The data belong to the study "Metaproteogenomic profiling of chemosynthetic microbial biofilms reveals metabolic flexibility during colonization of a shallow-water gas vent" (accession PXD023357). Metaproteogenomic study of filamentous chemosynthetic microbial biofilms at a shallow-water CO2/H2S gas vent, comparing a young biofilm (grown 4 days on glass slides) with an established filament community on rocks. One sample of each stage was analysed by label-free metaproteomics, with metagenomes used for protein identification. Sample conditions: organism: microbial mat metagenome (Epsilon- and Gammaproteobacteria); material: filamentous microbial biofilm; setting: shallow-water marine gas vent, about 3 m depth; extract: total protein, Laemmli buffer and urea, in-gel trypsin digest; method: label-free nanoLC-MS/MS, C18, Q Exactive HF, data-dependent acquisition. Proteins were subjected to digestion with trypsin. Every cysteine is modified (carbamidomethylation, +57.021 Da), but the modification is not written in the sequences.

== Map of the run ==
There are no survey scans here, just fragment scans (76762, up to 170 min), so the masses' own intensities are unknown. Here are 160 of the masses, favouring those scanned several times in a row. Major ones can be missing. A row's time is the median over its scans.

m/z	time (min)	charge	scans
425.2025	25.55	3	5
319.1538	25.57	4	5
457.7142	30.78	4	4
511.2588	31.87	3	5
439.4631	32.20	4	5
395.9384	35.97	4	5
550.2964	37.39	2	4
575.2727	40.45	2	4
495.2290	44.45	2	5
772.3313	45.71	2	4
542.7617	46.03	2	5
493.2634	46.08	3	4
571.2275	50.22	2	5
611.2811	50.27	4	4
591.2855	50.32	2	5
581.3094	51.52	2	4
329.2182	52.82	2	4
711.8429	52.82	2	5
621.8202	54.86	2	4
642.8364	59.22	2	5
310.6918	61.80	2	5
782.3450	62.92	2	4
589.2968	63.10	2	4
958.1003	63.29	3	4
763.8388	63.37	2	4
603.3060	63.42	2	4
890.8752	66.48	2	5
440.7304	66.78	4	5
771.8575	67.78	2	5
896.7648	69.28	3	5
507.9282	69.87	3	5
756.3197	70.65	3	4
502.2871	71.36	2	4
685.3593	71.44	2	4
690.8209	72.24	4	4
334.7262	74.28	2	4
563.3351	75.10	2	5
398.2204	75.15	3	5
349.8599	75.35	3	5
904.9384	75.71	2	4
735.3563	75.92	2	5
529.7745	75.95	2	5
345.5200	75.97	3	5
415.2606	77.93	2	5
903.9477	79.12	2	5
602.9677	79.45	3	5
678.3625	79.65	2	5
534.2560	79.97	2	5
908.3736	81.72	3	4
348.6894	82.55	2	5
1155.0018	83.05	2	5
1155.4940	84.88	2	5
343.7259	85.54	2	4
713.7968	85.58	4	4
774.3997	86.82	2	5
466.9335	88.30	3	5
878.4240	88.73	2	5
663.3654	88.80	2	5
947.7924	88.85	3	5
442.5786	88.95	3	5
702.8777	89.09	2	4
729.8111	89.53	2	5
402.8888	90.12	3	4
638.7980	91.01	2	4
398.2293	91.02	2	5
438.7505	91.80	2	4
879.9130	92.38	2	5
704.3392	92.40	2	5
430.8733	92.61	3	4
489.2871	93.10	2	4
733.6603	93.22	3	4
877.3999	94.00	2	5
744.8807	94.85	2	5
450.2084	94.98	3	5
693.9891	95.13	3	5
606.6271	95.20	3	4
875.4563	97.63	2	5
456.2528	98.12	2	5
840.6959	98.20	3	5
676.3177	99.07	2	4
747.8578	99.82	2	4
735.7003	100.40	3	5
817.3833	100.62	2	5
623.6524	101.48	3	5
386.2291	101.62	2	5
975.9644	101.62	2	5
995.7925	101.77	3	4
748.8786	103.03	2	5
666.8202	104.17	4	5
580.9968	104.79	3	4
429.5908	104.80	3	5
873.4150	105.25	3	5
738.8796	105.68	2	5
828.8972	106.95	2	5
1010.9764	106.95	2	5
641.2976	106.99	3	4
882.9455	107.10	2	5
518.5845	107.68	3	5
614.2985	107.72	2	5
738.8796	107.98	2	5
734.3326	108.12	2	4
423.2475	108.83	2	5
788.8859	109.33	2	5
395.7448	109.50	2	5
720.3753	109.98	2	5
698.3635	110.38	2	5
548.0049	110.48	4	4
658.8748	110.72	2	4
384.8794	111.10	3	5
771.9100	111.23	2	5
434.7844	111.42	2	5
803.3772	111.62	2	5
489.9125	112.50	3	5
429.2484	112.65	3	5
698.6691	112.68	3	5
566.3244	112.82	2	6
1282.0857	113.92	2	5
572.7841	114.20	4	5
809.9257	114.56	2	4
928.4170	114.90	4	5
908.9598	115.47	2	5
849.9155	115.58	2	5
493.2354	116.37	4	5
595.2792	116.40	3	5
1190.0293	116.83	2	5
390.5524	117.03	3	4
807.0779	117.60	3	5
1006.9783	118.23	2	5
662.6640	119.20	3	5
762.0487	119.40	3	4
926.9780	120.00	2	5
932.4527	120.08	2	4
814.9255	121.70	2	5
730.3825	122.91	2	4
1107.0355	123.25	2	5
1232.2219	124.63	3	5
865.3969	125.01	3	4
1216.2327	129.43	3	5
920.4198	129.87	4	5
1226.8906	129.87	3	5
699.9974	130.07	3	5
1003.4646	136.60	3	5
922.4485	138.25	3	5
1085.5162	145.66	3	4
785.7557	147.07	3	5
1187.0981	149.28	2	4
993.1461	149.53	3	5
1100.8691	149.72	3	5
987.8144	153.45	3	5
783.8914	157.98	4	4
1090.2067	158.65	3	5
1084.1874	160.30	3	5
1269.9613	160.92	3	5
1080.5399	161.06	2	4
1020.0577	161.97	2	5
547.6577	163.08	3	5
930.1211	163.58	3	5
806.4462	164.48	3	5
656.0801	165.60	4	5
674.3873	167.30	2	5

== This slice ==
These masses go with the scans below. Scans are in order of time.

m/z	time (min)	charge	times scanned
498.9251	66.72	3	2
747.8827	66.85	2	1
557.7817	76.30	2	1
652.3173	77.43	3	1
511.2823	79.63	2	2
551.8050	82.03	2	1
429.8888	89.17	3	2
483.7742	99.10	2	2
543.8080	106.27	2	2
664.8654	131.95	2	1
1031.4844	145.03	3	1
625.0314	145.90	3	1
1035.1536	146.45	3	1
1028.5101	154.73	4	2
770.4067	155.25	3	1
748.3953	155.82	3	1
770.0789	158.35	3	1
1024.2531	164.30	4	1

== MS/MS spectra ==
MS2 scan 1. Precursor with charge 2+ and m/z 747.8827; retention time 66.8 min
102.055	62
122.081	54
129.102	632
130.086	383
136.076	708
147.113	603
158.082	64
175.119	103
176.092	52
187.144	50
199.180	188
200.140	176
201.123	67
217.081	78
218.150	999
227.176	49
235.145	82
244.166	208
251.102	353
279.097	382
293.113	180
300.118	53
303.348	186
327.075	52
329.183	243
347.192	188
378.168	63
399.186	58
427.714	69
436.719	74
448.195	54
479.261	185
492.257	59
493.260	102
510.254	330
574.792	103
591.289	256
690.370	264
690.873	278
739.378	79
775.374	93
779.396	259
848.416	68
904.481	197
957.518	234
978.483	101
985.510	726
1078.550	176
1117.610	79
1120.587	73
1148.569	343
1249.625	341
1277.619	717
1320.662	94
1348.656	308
Match: DYVGRPSPIYEAK
Probability correct: 99%
Not ruled out: nothing close
What each peak is: immonium E at 102.055; y1-18 at 129.102; y1-17 at 130.086; immonium Y at 136.076; y1 at 147.113; y2-18 at 200.140; y2-17 at 201.123; y2 at 218.150; a2 at 251.102; b2 at 279.097; int(YE) at 293.113; y3-18 at 329.183; y3 at 347.192; b3 at 378.168; b8-18^2 at 427.714; b8^2 at 436.719; b9^2 at 493.260; y4 at 510.254; b10^2 at 574.792; b5 at 591.289; y12^2 at 690.370; y12^2+i at 690.873; prec-17^2 at 739.378; b7 at 775.374; y8 at 904.481; a9 at 957.518; b9 at 985.510; y10 at 1117.610; a10 at 1120.587; b10 at 1148.569; a11 at 1249.625; b11 at 1277.619; a12 at 1320.662; b12 at 1348.656

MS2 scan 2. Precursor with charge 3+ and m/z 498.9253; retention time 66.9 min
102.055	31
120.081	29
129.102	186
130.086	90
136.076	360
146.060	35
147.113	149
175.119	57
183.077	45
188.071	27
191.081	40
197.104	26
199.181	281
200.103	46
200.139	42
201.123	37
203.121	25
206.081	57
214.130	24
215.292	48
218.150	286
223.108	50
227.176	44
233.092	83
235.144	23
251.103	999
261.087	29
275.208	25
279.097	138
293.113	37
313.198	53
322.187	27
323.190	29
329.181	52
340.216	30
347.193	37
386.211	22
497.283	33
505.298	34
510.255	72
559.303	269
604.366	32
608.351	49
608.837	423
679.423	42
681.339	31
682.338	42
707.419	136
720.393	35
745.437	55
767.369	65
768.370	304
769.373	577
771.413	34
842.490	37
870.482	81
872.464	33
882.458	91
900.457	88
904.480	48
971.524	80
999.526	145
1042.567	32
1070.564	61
Same neutral mass as scan 1, at another charge and at about the same time. Recurring here: scan 1's b2, y1, y2, y3, y4 and y8.
Match: DYVGRPSPIYEAK
Probability correct: 99%
Not ruled out: nothing close
What each peak is: immonium E at 102.055; y1-18 at 129.102; y1-17 at 130.086; immonium Y at 136.076; y1 at 147.113; y2-18 at 200.139; y2-17 at 201.123; int(GR) at 214.130; y2 at 218.150; a2 at 251.103; b2-18 at 261.087; b2 at 279.097; int(YE) at 293.113; int(VGR) at 313.198; y3-18 at 329.181; y3 at 347.193; y4 at 510.255; y10^2 at 559.303; y11^2 at 608.837; y6 at 720.393; y8 at 904.480; y9-18 at 1042.567

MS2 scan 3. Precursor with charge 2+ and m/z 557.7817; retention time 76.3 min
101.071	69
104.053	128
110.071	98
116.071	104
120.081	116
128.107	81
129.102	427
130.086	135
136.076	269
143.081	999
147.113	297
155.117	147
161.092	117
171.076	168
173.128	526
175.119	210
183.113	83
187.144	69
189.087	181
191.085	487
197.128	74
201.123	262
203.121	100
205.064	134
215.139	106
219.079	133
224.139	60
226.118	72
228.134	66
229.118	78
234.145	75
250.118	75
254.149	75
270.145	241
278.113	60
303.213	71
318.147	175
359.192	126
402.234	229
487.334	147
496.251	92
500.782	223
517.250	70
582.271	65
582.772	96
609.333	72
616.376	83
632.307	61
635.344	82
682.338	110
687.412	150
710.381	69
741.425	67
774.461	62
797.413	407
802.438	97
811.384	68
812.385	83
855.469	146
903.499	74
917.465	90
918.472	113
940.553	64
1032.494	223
Match: M[Oxidation]GISTLASYR
Probability correct: 80%
Not ruled out: M[Oxidation]GISTIASYR [20%]
These differ only by I and L, which have the same mass.
What each peak is, taking the likeliest candidate: immonium M at 104.053; immonium Y at 136.076; y1 at 175.119; b2 at 205.064; b3-64 at 254.149; b3 at 318.147; y4 at 496.251; y5 at 609.333; y6 at 710.381; y7 at 797.413

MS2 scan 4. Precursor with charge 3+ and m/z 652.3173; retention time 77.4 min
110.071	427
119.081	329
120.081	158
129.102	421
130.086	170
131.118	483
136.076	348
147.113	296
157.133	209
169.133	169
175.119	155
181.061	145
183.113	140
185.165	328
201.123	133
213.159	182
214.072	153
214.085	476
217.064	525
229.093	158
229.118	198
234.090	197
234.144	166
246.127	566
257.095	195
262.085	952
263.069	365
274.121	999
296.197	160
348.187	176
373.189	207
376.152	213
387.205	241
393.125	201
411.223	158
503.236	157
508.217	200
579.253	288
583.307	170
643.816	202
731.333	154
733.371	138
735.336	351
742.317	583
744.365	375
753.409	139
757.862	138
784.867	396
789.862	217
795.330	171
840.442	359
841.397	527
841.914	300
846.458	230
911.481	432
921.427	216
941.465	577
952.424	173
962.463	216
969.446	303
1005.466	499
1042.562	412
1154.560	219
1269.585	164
Match: ICLVEADGKQVYACNSK
Probability correct: 99%
Not ruled out: nothing close
What each peak is: y1-18 at 129.102; y1-17 at 130.086; immonium Y at 136.076; y1 at 147.113; y2 at 234.144; a2 at 246.127; b2 at 274.121; y3 at 348.187; int(CLV) at 373.189; b3 at 387.205; y4 at 508.217; y5 at 579.253; y13^2 at 735.336; y6 at 742.317; y14^2 at 784.867; y16^2 at 921.427; y8-17 at 952.424; y8 at 969.446; y10 at 1154.560; y11 at 1269.585

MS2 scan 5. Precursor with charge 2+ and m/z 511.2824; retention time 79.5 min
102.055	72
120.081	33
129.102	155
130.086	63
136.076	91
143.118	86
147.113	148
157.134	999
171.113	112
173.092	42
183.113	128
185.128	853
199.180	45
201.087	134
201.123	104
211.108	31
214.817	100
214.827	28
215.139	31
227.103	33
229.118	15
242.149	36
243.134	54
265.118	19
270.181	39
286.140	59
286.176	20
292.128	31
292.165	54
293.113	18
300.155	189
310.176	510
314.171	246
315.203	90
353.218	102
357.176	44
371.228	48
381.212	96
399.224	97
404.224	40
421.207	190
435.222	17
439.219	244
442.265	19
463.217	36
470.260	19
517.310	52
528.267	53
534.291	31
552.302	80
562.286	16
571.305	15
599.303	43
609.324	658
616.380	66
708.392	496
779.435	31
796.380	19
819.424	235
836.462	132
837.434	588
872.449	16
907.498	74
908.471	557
Match: LAEVGLEYK
Probability correct: 99%
Not ruled out: nothing close
What each peak is: immonium E at 102.055; y1-18 at 129.102; y1-17 at 130.086; immonium Y at 136.076; int(GL-28) at 143.118; y1 at 147.113; a2 at 157.134; int(GL) at 171.113; int(AE-28) at 173.092; b2 at 185.128; int(AE) at 201.087; int(EV-28) at 201.123; int(EV-18) at 211.108; int(LE-28) at 215.139; int(EV) at 229.118; int(LE) at 243.134; int(EY-28) at 265.118; int(VGL) at 270.181; int(EVG) at 286.140; a3 at 286.176; y2-18 at 292.165; int(EY) at 293.113; int(AEV) at 300.155; y2 at 310.176; b3 at 314.171; int(AEVG) at 357.176; int(EVGL) at 399.224; y3-18 at 421.207; y3 at 439.219; a5 at 442.265; int(GLEY) at 463.217; b5 at 470.260; y4-18 at 534.291; y4 at 552.302; y5 at 609.324; y6 at 708.392; y7-18 at 819.424; y7 at 837.434; y8 at 908.471

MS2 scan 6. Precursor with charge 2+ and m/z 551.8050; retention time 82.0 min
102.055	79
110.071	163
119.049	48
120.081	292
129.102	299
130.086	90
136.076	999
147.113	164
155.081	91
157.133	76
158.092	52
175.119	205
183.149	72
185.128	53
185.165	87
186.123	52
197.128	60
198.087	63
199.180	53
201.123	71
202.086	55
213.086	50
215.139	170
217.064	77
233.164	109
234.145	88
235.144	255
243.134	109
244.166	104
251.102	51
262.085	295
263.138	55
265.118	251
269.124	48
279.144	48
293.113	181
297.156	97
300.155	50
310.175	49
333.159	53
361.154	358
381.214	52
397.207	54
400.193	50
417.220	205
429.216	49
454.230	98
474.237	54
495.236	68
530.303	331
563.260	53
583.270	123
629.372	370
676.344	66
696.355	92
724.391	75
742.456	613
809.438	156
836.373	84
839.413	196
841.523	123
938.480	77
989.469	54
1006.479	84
Match: M[Oxidation]NVLVIGAGGR
Probability correct: 99%
Not ruled out: nothing close
What each peak is: y1-17 at 158.092; y1 at 175.119; b2-64 at 198.087; b2 at 262.085; b3-64 at 297.156; a3 at 333.159; b3 at 361.154; y5-17 at 400.193; y5 at 417.220; b4 at 474.237; y6 at 530.303; y7 at 629.372; y8 at 742.456; y9 at 841.523

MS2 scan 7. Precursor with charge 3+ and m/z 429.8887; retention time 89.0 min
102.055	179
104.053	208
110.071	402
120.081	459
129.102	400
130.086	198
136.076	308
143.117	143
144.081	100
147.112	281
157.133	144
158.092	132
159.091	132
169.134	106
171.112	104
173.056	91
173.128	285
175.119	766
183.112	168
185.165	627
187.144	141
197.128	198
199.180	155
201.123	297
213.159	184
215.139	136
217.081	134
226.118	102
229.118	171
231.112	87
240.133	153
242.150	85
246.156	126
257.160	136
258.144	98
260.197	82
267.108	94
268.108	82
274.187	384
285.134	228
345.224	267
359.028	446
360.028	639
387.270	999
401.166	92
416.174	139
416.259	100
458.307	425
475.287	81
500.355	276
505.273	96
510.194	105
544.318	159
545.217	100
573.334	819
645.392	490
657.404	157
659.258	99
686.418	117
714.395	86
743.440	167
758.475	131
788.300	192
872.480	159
Match: MFHENELLVR
Probability correct: 99%
Not ruled out: nothing close
What each peak is: immonium E at 102.055; immonium M at 104.053; immonium H at 110.071; immonium F at 120.081; y1-17 at 158.092; y1 at 175.119; y2-17 at 257.160; y2 at 274.187; y3 at 387.270; b3 at 416.174; y4 at 500.355; y8^2 at 505.273; int(HENE) at 510.194; b4 at 545.217; b5 at 659.258; y6 at 743.440; b6 at 788.300; y7 at 872.480

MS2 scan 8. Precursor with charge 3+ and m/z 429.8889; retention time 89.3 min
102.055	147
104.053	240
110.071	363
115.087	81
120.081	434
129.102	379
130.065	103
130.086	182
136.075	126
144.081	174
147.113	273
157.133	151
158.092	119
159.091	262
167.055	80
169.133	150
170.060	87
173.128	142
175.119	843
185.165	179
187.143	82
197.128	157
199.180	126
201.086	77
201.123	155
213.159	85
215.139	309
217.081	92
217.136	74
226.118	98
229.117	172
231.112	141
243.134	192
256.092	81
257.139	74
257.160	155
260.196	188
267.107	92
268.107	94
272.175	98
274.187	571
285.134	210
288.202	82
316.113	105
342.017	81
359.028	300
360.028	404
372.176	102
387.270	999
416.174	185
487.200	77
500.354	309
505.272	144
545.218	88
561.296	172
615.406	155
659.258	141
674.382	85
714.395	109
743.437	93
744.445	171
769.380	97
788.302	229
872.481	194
Same precursor as scan 7 and at about the same time. Shared peaks include that scan's b6, y1, y2, y3, y4, y6, y7 and y8^2.
Match: MFHENELLVR
Probability correct: 99%
Not ruled out: nothing close
What each peak is: immonium E at 102.055; immonium M at 104.053; immonium H at 110.071; immonium F at 120.081; y1-17 at 158.092; y1 at 175.119; int(LV-28) at 185.165; int(LV) at 213.159; int(EL-28) at 215.139; int(EL) at 243.134; int(FH-28) at 257.139; y2-17 at 257.160; int(HE) at 267.107; y2 at 274.187; int(FH) at 285.134; y3 at 387.270; b3 at 416.174; y4 at 500.354; y8^2 at 505.272; b4 at 545.218; b5 at 659.258; y6 at 743.437; b6 at 788.302; y7 at 872.481

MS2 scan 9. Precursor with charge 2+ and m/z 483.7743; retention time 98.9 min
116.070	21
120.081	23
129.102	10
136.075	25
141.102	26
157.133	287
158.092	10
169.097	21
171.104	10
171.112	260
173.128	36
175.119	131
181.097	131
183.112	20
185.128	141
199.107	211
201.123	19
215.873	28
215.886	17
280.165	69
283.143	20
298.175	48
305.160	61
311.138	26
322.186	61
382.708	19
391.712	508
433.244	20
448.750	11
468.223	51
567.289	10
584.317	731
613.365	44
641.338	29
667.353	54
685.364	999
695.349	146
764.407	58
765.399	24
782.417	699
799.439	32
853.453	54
Match: LAPTVYFR
Probability correct: 95%
Not ruled out: nothing close
What each peak is: immonium F at 120.081; immonium Y at 136.075; int(AP-28) at 141.102; a2 at 157.133; y1-17 at 158.092; int(AP) at 169.097; int(PT-28) at 171.112; int(TV-28) at 173.128; y1 at 175.119; int(PT-18) at 181.097; int(TV-18) at 183.112; b2 at 185.128; int(PT) at 199.107; int(TV) at 201.123; int(PTV-18) at 280.165; int(YF-28) at 283.143; int(PTV) at 298.175; y2-17 at 305.160; int(YF) at 311.138; y2 at 322.186; y6-18^2 at 382.708; y6^2 at 391.712; y3-17 at 468.223; y4-17 at 567.289; y4 at 584.317; y5-18 at 667.353; y5 at 685.364; y6-18 at 764.407; y6 at 782.417; y7 at 853.453

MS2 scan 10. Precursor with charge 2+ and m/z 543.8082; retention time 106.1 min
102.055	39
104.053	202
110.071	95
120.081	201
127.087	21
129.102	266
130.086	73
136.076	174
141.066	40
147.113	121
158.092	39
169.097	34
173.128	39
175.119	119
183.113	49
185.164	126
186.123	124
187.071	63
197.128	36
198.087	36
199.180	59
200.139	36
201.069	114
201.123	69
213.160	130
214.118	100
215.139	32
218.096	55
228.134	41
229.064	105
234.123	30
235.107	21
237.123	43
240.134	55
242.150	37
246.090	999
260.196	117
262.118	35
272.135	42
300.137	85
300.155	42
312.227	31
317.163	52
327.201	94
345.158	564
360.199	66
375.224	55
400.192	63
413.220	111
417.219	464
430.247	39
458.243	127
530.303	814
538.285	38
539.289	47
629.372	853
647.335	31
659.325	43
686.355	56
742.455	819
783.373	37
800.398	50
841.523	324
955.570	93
Against scan 6, the neutral mass is about 15.99 Da lighter. Shared peaks include scan 6's y1, y5, y6, y7, y8 and y9. Shifted by that mass: scan 6's b2 to 246.090, b3 to 345.158, b4 to 458.243.
Match: MNVLVIGAGGR
Probability correct: 99%
Not ruled out: nothing close
What each peak is: immonium M at 104.053; y1-17 at 158.092; y1 at 175.119; int(VL-28) at 185.164; int(NV-28) at 186.123; int(VL) at 213.160; int(NV) at 214.118; a2 at 218.096; b2-17 at 229.064; int(IGA) at 242.150; b2 at 246.090; y3-17 at 272.135; int(VLV) at 312.227; a3 at 317.163; int(NVL) at 327.201; b3 at 345.158; y4 at 360.199; y5-17 at 400.192; y5 at 417.219; a4 at 430.247; b4 at 458.243; y6 at 530.303; y7 at 629.372; y8 at 742.455; y9 at 841.523; y10 at 955.570

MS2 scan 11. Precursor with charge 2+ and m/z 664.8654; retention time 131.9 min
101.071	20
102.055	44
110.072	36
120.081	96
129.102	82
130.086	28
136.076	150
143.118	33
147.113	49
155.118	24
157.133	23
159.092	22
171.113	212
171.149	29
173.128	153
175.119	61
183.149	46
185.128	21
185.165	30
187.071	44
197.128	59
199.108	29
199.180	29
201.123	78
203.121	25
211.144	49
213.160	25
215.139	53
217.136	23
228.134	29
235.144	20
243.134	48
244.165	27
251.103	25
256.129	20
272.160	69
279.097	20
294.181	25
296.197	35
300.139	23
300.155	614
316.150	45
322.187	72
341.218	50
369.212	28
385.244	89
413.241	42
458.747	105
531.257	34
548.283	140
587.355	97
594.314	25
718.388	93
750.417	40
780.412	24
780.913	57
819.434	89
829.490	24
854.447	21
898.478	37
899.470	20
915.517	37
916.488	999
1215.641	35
Match: IGEIPTGLPEFR
Probability correct: 99%
Not ruled out: nothing close
What each peak is: immonium E at 102.055; immonium F at 120.081; a2 at 143.118; b2 at 171.113; y1 at 175.119; int(IP-28) at 183.149; int(GE) at 187.071; int(PT) at 199.108; int(IP) at 211.144; int(EI-28) at 215.139; int(EI) at 243.134; int(PTG) at 256.129; a3 at 272.160; b3 at 300.155; y2 at 322.187; int(IPTG) at 369.212; a4 at 385.244; b4 at 413.241; y8^2 at 458.747; y4-17 at 531.257; y4 at 548.283; y6 at 718.388; y7 at 819.434; y8-18 at 898.478; y8-17 at 899.470; y8 at 916.488; y11 at 1215.641

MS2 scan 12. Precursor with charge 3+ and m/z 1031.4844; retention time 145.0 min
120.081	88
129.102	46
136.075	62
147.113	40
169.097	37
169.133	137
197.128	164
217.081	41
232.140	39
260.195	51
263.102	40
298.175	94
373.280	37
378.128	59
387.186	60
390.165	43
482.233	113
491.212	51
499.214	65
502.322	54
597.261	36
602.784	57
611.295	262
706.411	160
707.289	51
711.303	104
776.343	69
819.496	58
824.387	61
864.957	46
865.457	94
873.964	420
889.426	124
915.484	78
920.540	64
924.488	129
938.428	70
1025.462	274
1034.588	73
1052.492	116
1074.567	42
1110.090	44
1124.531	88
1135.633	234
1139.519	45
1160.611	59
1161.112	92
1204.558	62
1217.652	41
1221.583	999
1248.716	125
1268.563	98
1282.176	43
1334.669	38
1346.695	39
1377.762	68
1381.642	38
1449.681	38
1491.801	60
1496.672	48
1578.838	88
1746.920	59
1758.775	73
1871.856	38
Match: unassigned

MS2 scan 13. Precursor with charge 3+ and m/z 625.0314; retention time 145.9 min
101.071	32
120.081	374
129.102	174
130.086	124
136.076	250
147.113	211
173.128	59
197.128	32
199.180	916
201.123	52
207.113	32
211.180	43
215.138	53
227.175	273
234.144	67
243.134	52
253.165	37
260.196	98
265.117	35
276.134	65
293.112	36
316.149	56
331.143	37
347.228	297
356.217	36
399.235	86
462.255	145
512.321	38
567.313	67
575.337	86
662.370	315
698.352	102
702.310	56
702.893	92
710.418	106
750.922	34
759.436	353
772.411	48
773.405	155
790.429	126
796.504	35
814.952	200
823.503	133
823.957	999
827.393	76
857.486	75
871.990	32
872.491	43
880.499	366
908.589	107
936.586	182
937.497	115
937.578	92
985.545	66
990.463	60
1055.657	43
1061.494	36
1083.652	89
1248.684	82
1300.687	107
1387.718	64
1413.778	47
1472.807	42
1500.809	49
Match: LIELRPTLFQSLDSLK
Probability correct: 99%
Not ruled out: nothing close
What each peak is: immonium Q at 101.071; immonium F at 120.081; y1-18 at 129.102; y1-17 at 130.086; y1 at 147.113; int(SL-28) at 173.128; int(TL-18) at 197.128; a2 at 199.180; int(SL) at 201.123; int(TL) at 215.138; b2 at 227.175; int(IE) at 243.134; y2 at 260.196; int(FQ) at 276.134; int(SLD) at 316.149; y3 at 347.228; b3 at 356.217; int(ELR) at 399.235; y4 at 462.255; int(IELR) at 512.321; y10-18^2 at 567.313; y5 at 575.337; y6 at 662.370; y12^2 at 702.893; y13-17^2 at 750.922; y13^2 at 759.436; y7-18 at 772.411; y7-17 at 773.405; y7 at 790.429; y14-18^2 at 814.952; b7 at 823.503; y14^2 at 823.957; y15-17^2 at 871.990; y15-17^2+i at 872.491; y15^2 at 880.499; a8 at 908.589; b8 at 936.586; y8 at 937.497; a9 at 1055.657; b9 at 1083.652; y11 at 1248.684
Further peaks fit a co-eluting peptide: VACIEEIAYEMGYISK/3 at m/z 625.97, with y2 at 234.144; b3 at 331.143; y6 at 698.352; b6 at 702.310; y7 at 827.393; y8 at 990.463; y9 at 1061.494

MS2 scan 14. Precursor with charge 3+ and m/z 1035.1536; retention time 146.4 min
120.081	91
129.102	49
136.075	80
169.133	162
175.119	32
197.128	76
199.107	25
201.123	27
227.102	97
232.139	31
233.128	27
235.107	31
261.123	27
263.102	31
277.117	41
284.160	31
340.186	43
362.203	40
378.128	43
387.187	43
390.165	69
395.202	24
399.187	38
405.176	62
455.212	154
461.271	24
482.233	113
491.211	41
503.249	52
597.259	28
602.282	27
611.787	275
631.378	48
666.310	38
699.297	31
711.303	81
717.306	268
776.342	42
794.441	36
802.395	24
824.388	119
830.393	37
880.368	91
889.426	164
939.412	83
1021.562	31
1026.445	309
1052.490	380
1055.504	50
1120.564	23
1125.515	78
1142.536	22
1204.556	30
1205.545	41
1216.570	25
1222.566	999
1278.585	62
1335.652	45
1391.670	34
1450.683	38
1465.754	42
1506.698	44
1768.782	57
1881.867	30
Match: unidentified

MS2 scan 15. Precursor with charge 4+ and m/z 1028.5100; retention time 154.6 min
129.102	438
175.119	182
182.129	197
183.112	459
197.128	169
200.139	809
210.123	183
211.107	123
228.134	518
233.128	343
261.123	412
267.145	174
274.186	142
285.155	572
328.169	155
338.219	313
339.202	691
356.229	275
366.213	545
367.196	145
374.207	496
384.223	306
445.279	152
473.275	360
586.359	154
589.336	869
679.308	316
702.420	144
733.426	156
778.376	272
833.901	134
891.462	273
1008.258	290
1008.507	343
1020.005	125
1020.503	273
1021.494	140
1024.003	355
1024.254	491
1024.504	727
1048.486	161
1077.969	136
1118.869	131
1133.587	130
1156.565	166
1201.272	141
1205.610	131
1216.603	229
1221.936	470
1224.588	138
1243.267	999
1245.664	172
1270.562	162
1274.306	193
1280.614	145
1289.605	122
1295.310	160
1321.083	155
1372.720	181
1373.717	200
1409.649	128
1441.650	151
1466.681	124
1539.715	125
Match: QVGVPYIVIFLNKEDQLDEEDKEEM[Oxidation]LELVEM[Oxidation]EVR
Probability correct: 99%
Not ruled out: nothing close
What each peak is: y1 at 175.119; int(VP) at 197.128; a2 at 200.139; b2-18 at 210.123; b2-17 at 211.107; b2 at 228.134; int(PY-28) at 233.128; int(PY) at 261.123; b3-18 at 267.145; y2 at 274.186; b3 at 285.155; a4 at 356.229; b4-18 at 366.213; b4-17 at 367.196; int(PYI) at 374.207; b4 at 384.223; int(VPYI) at 473.275; int(PYIVI) at 586.359; y5 at 679.308; int(PYIVIF) at 733.426; y6 at 778.376; y13^2 at 833.901; y7 at 891.462; y8 at 1020.503; prec-18^4 at 1024.003; prec-17^4 at 1024.254; prec-17^4+i at 1024.504; y17^2 at 1077.969; y27^3 at 1118.869; y9 at 1133.587; y28^3 at 1156.565; y30^3 at 1243.267; y10 at 1280.614; y32^3 at 1295.310; y11 at 1409.649; y23^2 at 1441.650

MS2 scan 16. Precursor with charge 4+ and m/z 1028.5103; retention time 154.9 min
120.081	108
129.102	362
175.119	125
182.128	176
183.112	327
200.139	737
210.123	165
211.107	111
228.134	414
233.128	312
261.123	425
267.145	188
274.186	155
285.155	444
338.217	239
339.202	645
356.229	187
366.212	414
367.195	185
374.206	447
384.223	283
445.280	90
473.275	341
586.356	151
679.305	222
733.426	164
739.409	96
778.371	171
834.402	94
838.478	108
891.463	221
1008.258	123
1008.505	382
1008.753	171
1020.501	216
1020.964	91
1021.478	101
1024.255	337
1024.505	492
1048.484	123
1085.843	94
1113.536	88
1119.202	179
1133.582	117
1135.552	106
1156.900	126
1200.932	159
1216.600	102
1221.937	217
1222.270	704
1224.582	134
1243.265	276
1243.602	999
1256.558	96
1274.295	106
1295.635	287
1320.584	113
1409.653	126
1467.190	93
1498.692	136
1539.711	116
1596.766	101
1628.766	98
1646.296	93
Same precursor as scan 15 and at about the same time. Shared peaks include scan 15's y2, y5, y6, y7, y8, y9, y11 and y30^3.
Match: QVGVPYIVIFLNKEDQLDEEDKEEM[Oxidation]LELVEM[Oxidation]EVR
Probability correct: 90%
Not ruled out: nothing close
What each peak is: immonium F at 120.081; y1 at 175.119; a2 at 200.139; b2-18 at 210.123; b2-17 at 211.107; b2 at 228.134; b3-18 at 267.145; y2 at 274.186; b3 at 285.155; a4 at 356.229; b4-18 at 366.212; b4-17 at 367.195; int(PYI) at 374.206; b4 at 384.223; int(VPYI) at 473.275; int(PYIVI) at 586.356; y5 at 679.305; int(PYIVIF) at 733.426; b7-18 at 739.409; y6 at 778.371; b8-18 at 838.478; y7 at 891.463; y8 at 1020.501; prec-17^4 at 1024.255; prec-17^4+i at 1024.505; y26^3 at 1085.843; y9 at 1133.582; y30^3 at 1243.265; y30^3+i at 1243.602; y21^2 at 1320.584; y11 at 1409.653

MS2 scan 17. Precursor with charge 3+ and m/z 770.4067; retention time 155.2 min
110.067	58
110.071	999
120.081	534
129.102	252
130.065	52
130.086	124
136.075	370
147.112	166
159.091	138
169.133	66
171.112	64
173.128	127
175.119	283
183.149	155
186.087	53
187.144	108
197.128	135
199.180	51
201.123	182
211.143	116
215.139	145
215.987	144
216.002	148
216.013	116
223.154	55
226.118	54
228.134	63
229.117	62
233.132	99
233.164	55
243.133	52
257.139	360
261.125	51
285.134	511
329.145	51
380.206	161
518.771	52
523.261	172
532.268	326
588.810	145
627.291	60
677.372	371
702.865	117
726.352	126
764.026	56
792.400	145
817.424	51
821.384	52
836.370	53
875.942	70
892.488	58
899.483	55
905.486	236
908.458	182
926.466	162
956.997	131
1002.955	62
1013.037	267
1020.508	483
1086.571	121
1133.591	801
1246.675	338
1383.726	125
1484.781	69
Match: HFINN[Deamidated]VVTHILDLDFQNIR
Probability correct: 45%
Not ruled out: HFLNN[Deamidated]VVTHILDLDFQNIR [45%]; HFIN[Deamidated]NVVTHILDLDFQNIR [10%]
What each peak is, taking the likeliest candidate: immonium H at 110.071; immonium F at 120.081; int(VT-28) at 173.128; y1 at 175.119; int(VT) at 201.123; int(IN) at 228.134; int(LD) at 229.117; a2 at 257.139; b2 at 285.134; int(NN[Deamidated]V) at 329.145; b3-18 at 380.206; b9-18^2 at 523.261; b9^2 at 532.268; b10^2 at 588.810; b5 at 627.291; y5 at 677.372; b12^2 at 702.865; b6 at 726.352; y6 at 792.400; y15^2 at 899.483; y7 at 905.486; b8-18 at 908.458; b8 at 926.466; y17^2 at 1013.037; y8 at 1020.508; y18^2 at 1086.571; y9 at 1133.591; y10 at 1246.675; y11 at 1383.726; y12 at 1484.781

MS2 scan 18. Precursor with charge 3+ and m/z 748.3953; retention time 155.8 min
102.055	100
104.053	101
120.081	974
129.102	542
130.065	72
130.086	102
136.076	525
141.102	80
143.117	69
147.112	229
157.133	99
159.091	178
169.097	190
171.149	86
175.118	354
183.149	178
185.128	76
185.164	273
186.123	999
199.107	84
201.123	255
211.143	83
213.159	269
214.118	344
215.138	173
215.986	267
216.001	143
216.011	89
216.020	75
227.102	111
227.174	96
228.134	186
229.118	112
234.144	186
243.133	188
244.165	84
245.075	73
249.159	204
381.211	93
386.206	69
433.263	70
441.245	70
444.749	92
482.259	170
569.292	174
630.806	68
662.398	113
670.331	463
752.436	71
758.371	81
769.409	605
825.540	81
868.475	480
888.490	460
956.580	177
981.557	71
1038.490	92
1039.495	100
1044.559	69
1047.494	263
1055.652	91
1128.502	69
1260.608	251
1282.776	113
Match: NVNDFKEELTALVVTSTFSK via the M+1 peak
Probability correct: 98%
Not ruled out: nothing close
What each peak is: immonium E at 102.055; immonium F at 120.081; y1-18 at 129.102; y1-17 at 130.086; y1 at 147.112; a2 at 186.123; b2 at 214.118; y2 at 234.144; y3 at 381.211; y4 at 482.259; y5 at 569.292; y6 at 670.331; y7 at 769.409; y8 at 868.475; y9 at 981.557

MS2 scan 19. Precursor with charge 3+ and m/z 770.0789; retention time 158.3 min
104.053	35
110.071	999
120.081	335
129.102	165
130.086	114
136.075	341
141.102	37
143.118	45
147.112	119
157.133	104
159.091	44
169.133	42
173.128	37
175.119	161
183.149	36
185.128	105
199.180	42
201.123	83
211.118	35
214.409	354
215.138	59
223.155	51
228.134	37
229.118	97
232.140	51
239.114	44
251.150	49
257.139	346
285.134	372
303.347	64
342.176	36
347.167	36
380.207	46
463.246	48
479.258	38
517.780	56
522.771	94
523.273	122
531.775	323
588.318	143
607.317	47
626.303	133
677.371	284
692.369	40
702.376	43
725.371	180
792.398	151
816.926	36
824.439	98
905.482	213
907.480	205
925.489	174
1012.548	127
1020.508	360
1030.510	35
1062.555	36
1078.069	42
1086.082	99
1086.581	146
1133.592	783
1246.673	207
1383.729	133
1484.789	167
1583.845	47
Match: HFINNVVTHILDLDFQNIR
Probability correct: 50%
Not ruled out: HFLNNVVTHILDLDFQNIR [50%]
These differ only by I and L, which have the same mass.
What each peak is, taking the likeliest candidate: immonium H at 110.071; immonium F at 120.081; int(VT-28) at 173.128; y1 at 175.119; int(VT) at 201.123; int(TH-28) at 211.118; int(HI-28) at 223.155; int(IN) at 228.134; int(LD) at 229.118; int(TH) at 239.114; int(HI) at 251.150; a2 at 257.139; b2 at 285.134; int(INN) at 342.176; b3-18 at 380.207; b8^2 at 463.246; int(HILD) at 479.258; b9-18^2 at 522.771; b9-18^2+i at 523.273; b9^2 at 531.775; b10^2 at 588.318; b5 at 626.303; y5 at 677.371; y11^2 at 692.369; b12^2 at 702.376; b6 at 725.371; y6 at 792.398; b7 at 824.439; y7 at 905.482; b8-18 at 907.480; b8 at 925.489; y17^2 at 1012.548; y8 at 1020.508; y18^2 at 1086.082; y18^2+i at 1086.581; y9 at 1133.592; y10 at 1246.673; y11 at 1383.729; y12 at 1484.789; y13 at 1583.845

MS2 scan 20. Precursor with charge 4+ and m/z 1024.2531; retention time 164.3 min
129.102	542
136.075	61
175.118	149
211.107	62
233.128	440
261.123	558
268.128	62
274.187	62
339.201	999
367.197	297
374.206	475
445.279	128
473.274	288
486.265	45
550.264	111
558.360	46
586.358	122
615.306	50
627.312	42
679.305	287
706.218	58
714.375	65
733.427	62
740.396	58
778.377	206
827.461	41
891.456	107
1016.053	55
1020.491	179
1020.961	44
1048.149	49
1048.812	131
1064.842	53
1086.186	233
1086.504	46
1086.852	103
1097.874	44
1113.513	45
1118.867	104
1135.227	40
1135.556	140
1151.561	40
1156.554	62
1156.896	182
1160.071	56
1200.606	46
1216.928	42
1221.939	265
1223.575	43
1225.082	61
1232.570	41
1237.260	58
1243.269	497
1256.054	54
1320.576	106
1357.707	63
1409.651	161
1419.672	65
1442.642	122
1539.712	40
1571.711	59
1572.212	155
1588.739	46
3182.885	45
Relative to scan 15, this peptide measures about 17.03 Da lighter. Shared peaks include that scan's y5, y6, y7, y8, y11, y27^3, y28^3 and y30^3. Moved by the same mass: scan 15's b2 to 211.107, b3 to 268.128, b4 to 367.197.
Match: [Gln->pyro-Glu]-QVGVPYIVIFLNKEDQLDEEDKEEM[Oxidation]LELVEM[Oxidation]EVR
Probability correct: 90%
Not ruled out: nothing close
What each peak is: immonium Y at 136.075; y1 at 175.118; b2 at 211.107; b3 at 268.128; y2 at 274.187; a4 at 339.201; b4 at 367.197; int(PYI) at 374.206; int(VPYI) at 473.274; y4-64 at 486.265; y4 at 550.264; int(PYIVI) at 586.358; y5-64 at 615.306; b6 at 627.312; y5 at 679.305; y6-64 at 714.375; int(PYIVIF) at 733.427; b7 at 740.396; y6 at 778.377; y7-64 at 827.461; y7 at 891.456; y8 at 1020.491; y25^3 at 1048.149; y27^3 at 1118.867; y28^3 at 1156.554; y28^3+i at 1156.896; y30^3 at 1243.269; y20^2 at 1256.054; y21^2 at 1320.576; y11 at 1409.651; y25-64^2 at 1539.712; y25^2 at 1571.711; y25^2+i at 1572.212

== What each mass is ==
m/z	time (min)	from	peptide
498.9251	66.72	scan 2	DYVGRPSPIYEAK
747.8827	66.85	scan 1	DYVGRPSPIYEAK
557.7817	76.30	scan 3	M[Oxidation]GISTLASYR (I or L uncertain)
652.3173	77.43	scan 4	ICLVEADGKQVYACNSK
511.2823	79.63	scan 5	LAEVGLEYK
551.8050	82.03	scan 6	M[Oxidation]NVLVIGAGGR
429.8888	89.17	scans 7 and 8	MFHENELLVR
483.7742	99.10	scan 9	LAPTVYFR
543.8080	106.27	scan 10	MNVLVIGAGGR
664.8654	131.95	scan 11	IGEIPTGLPEFR
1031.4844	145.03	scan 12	unlabelled
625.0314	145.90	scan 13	LIELRPTLFQSLDSLK
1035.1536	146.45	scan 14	unlabelled
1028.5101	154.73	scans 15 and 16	QVGVPYIVIFLNKEDQLDEEDKEEM[Oxidation]LELVEM[Oxidation]EVR
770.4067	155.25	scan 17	HFINN[Deamidated]VVTHILDLDFQNIR (site uncertain)
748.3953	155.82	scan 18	NVNDFKEELTALVVTSTFSK via the M+1 peak
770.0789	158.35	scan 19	HFINNVVTHILDLDFQNIR (I or L uncertain)
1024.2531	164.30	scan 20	[Gln->pyro-Glu]-QVGVPYIVIFLNKEDQLDEEDKEEM[Oxidation]LELVEM[Oxidation]EVR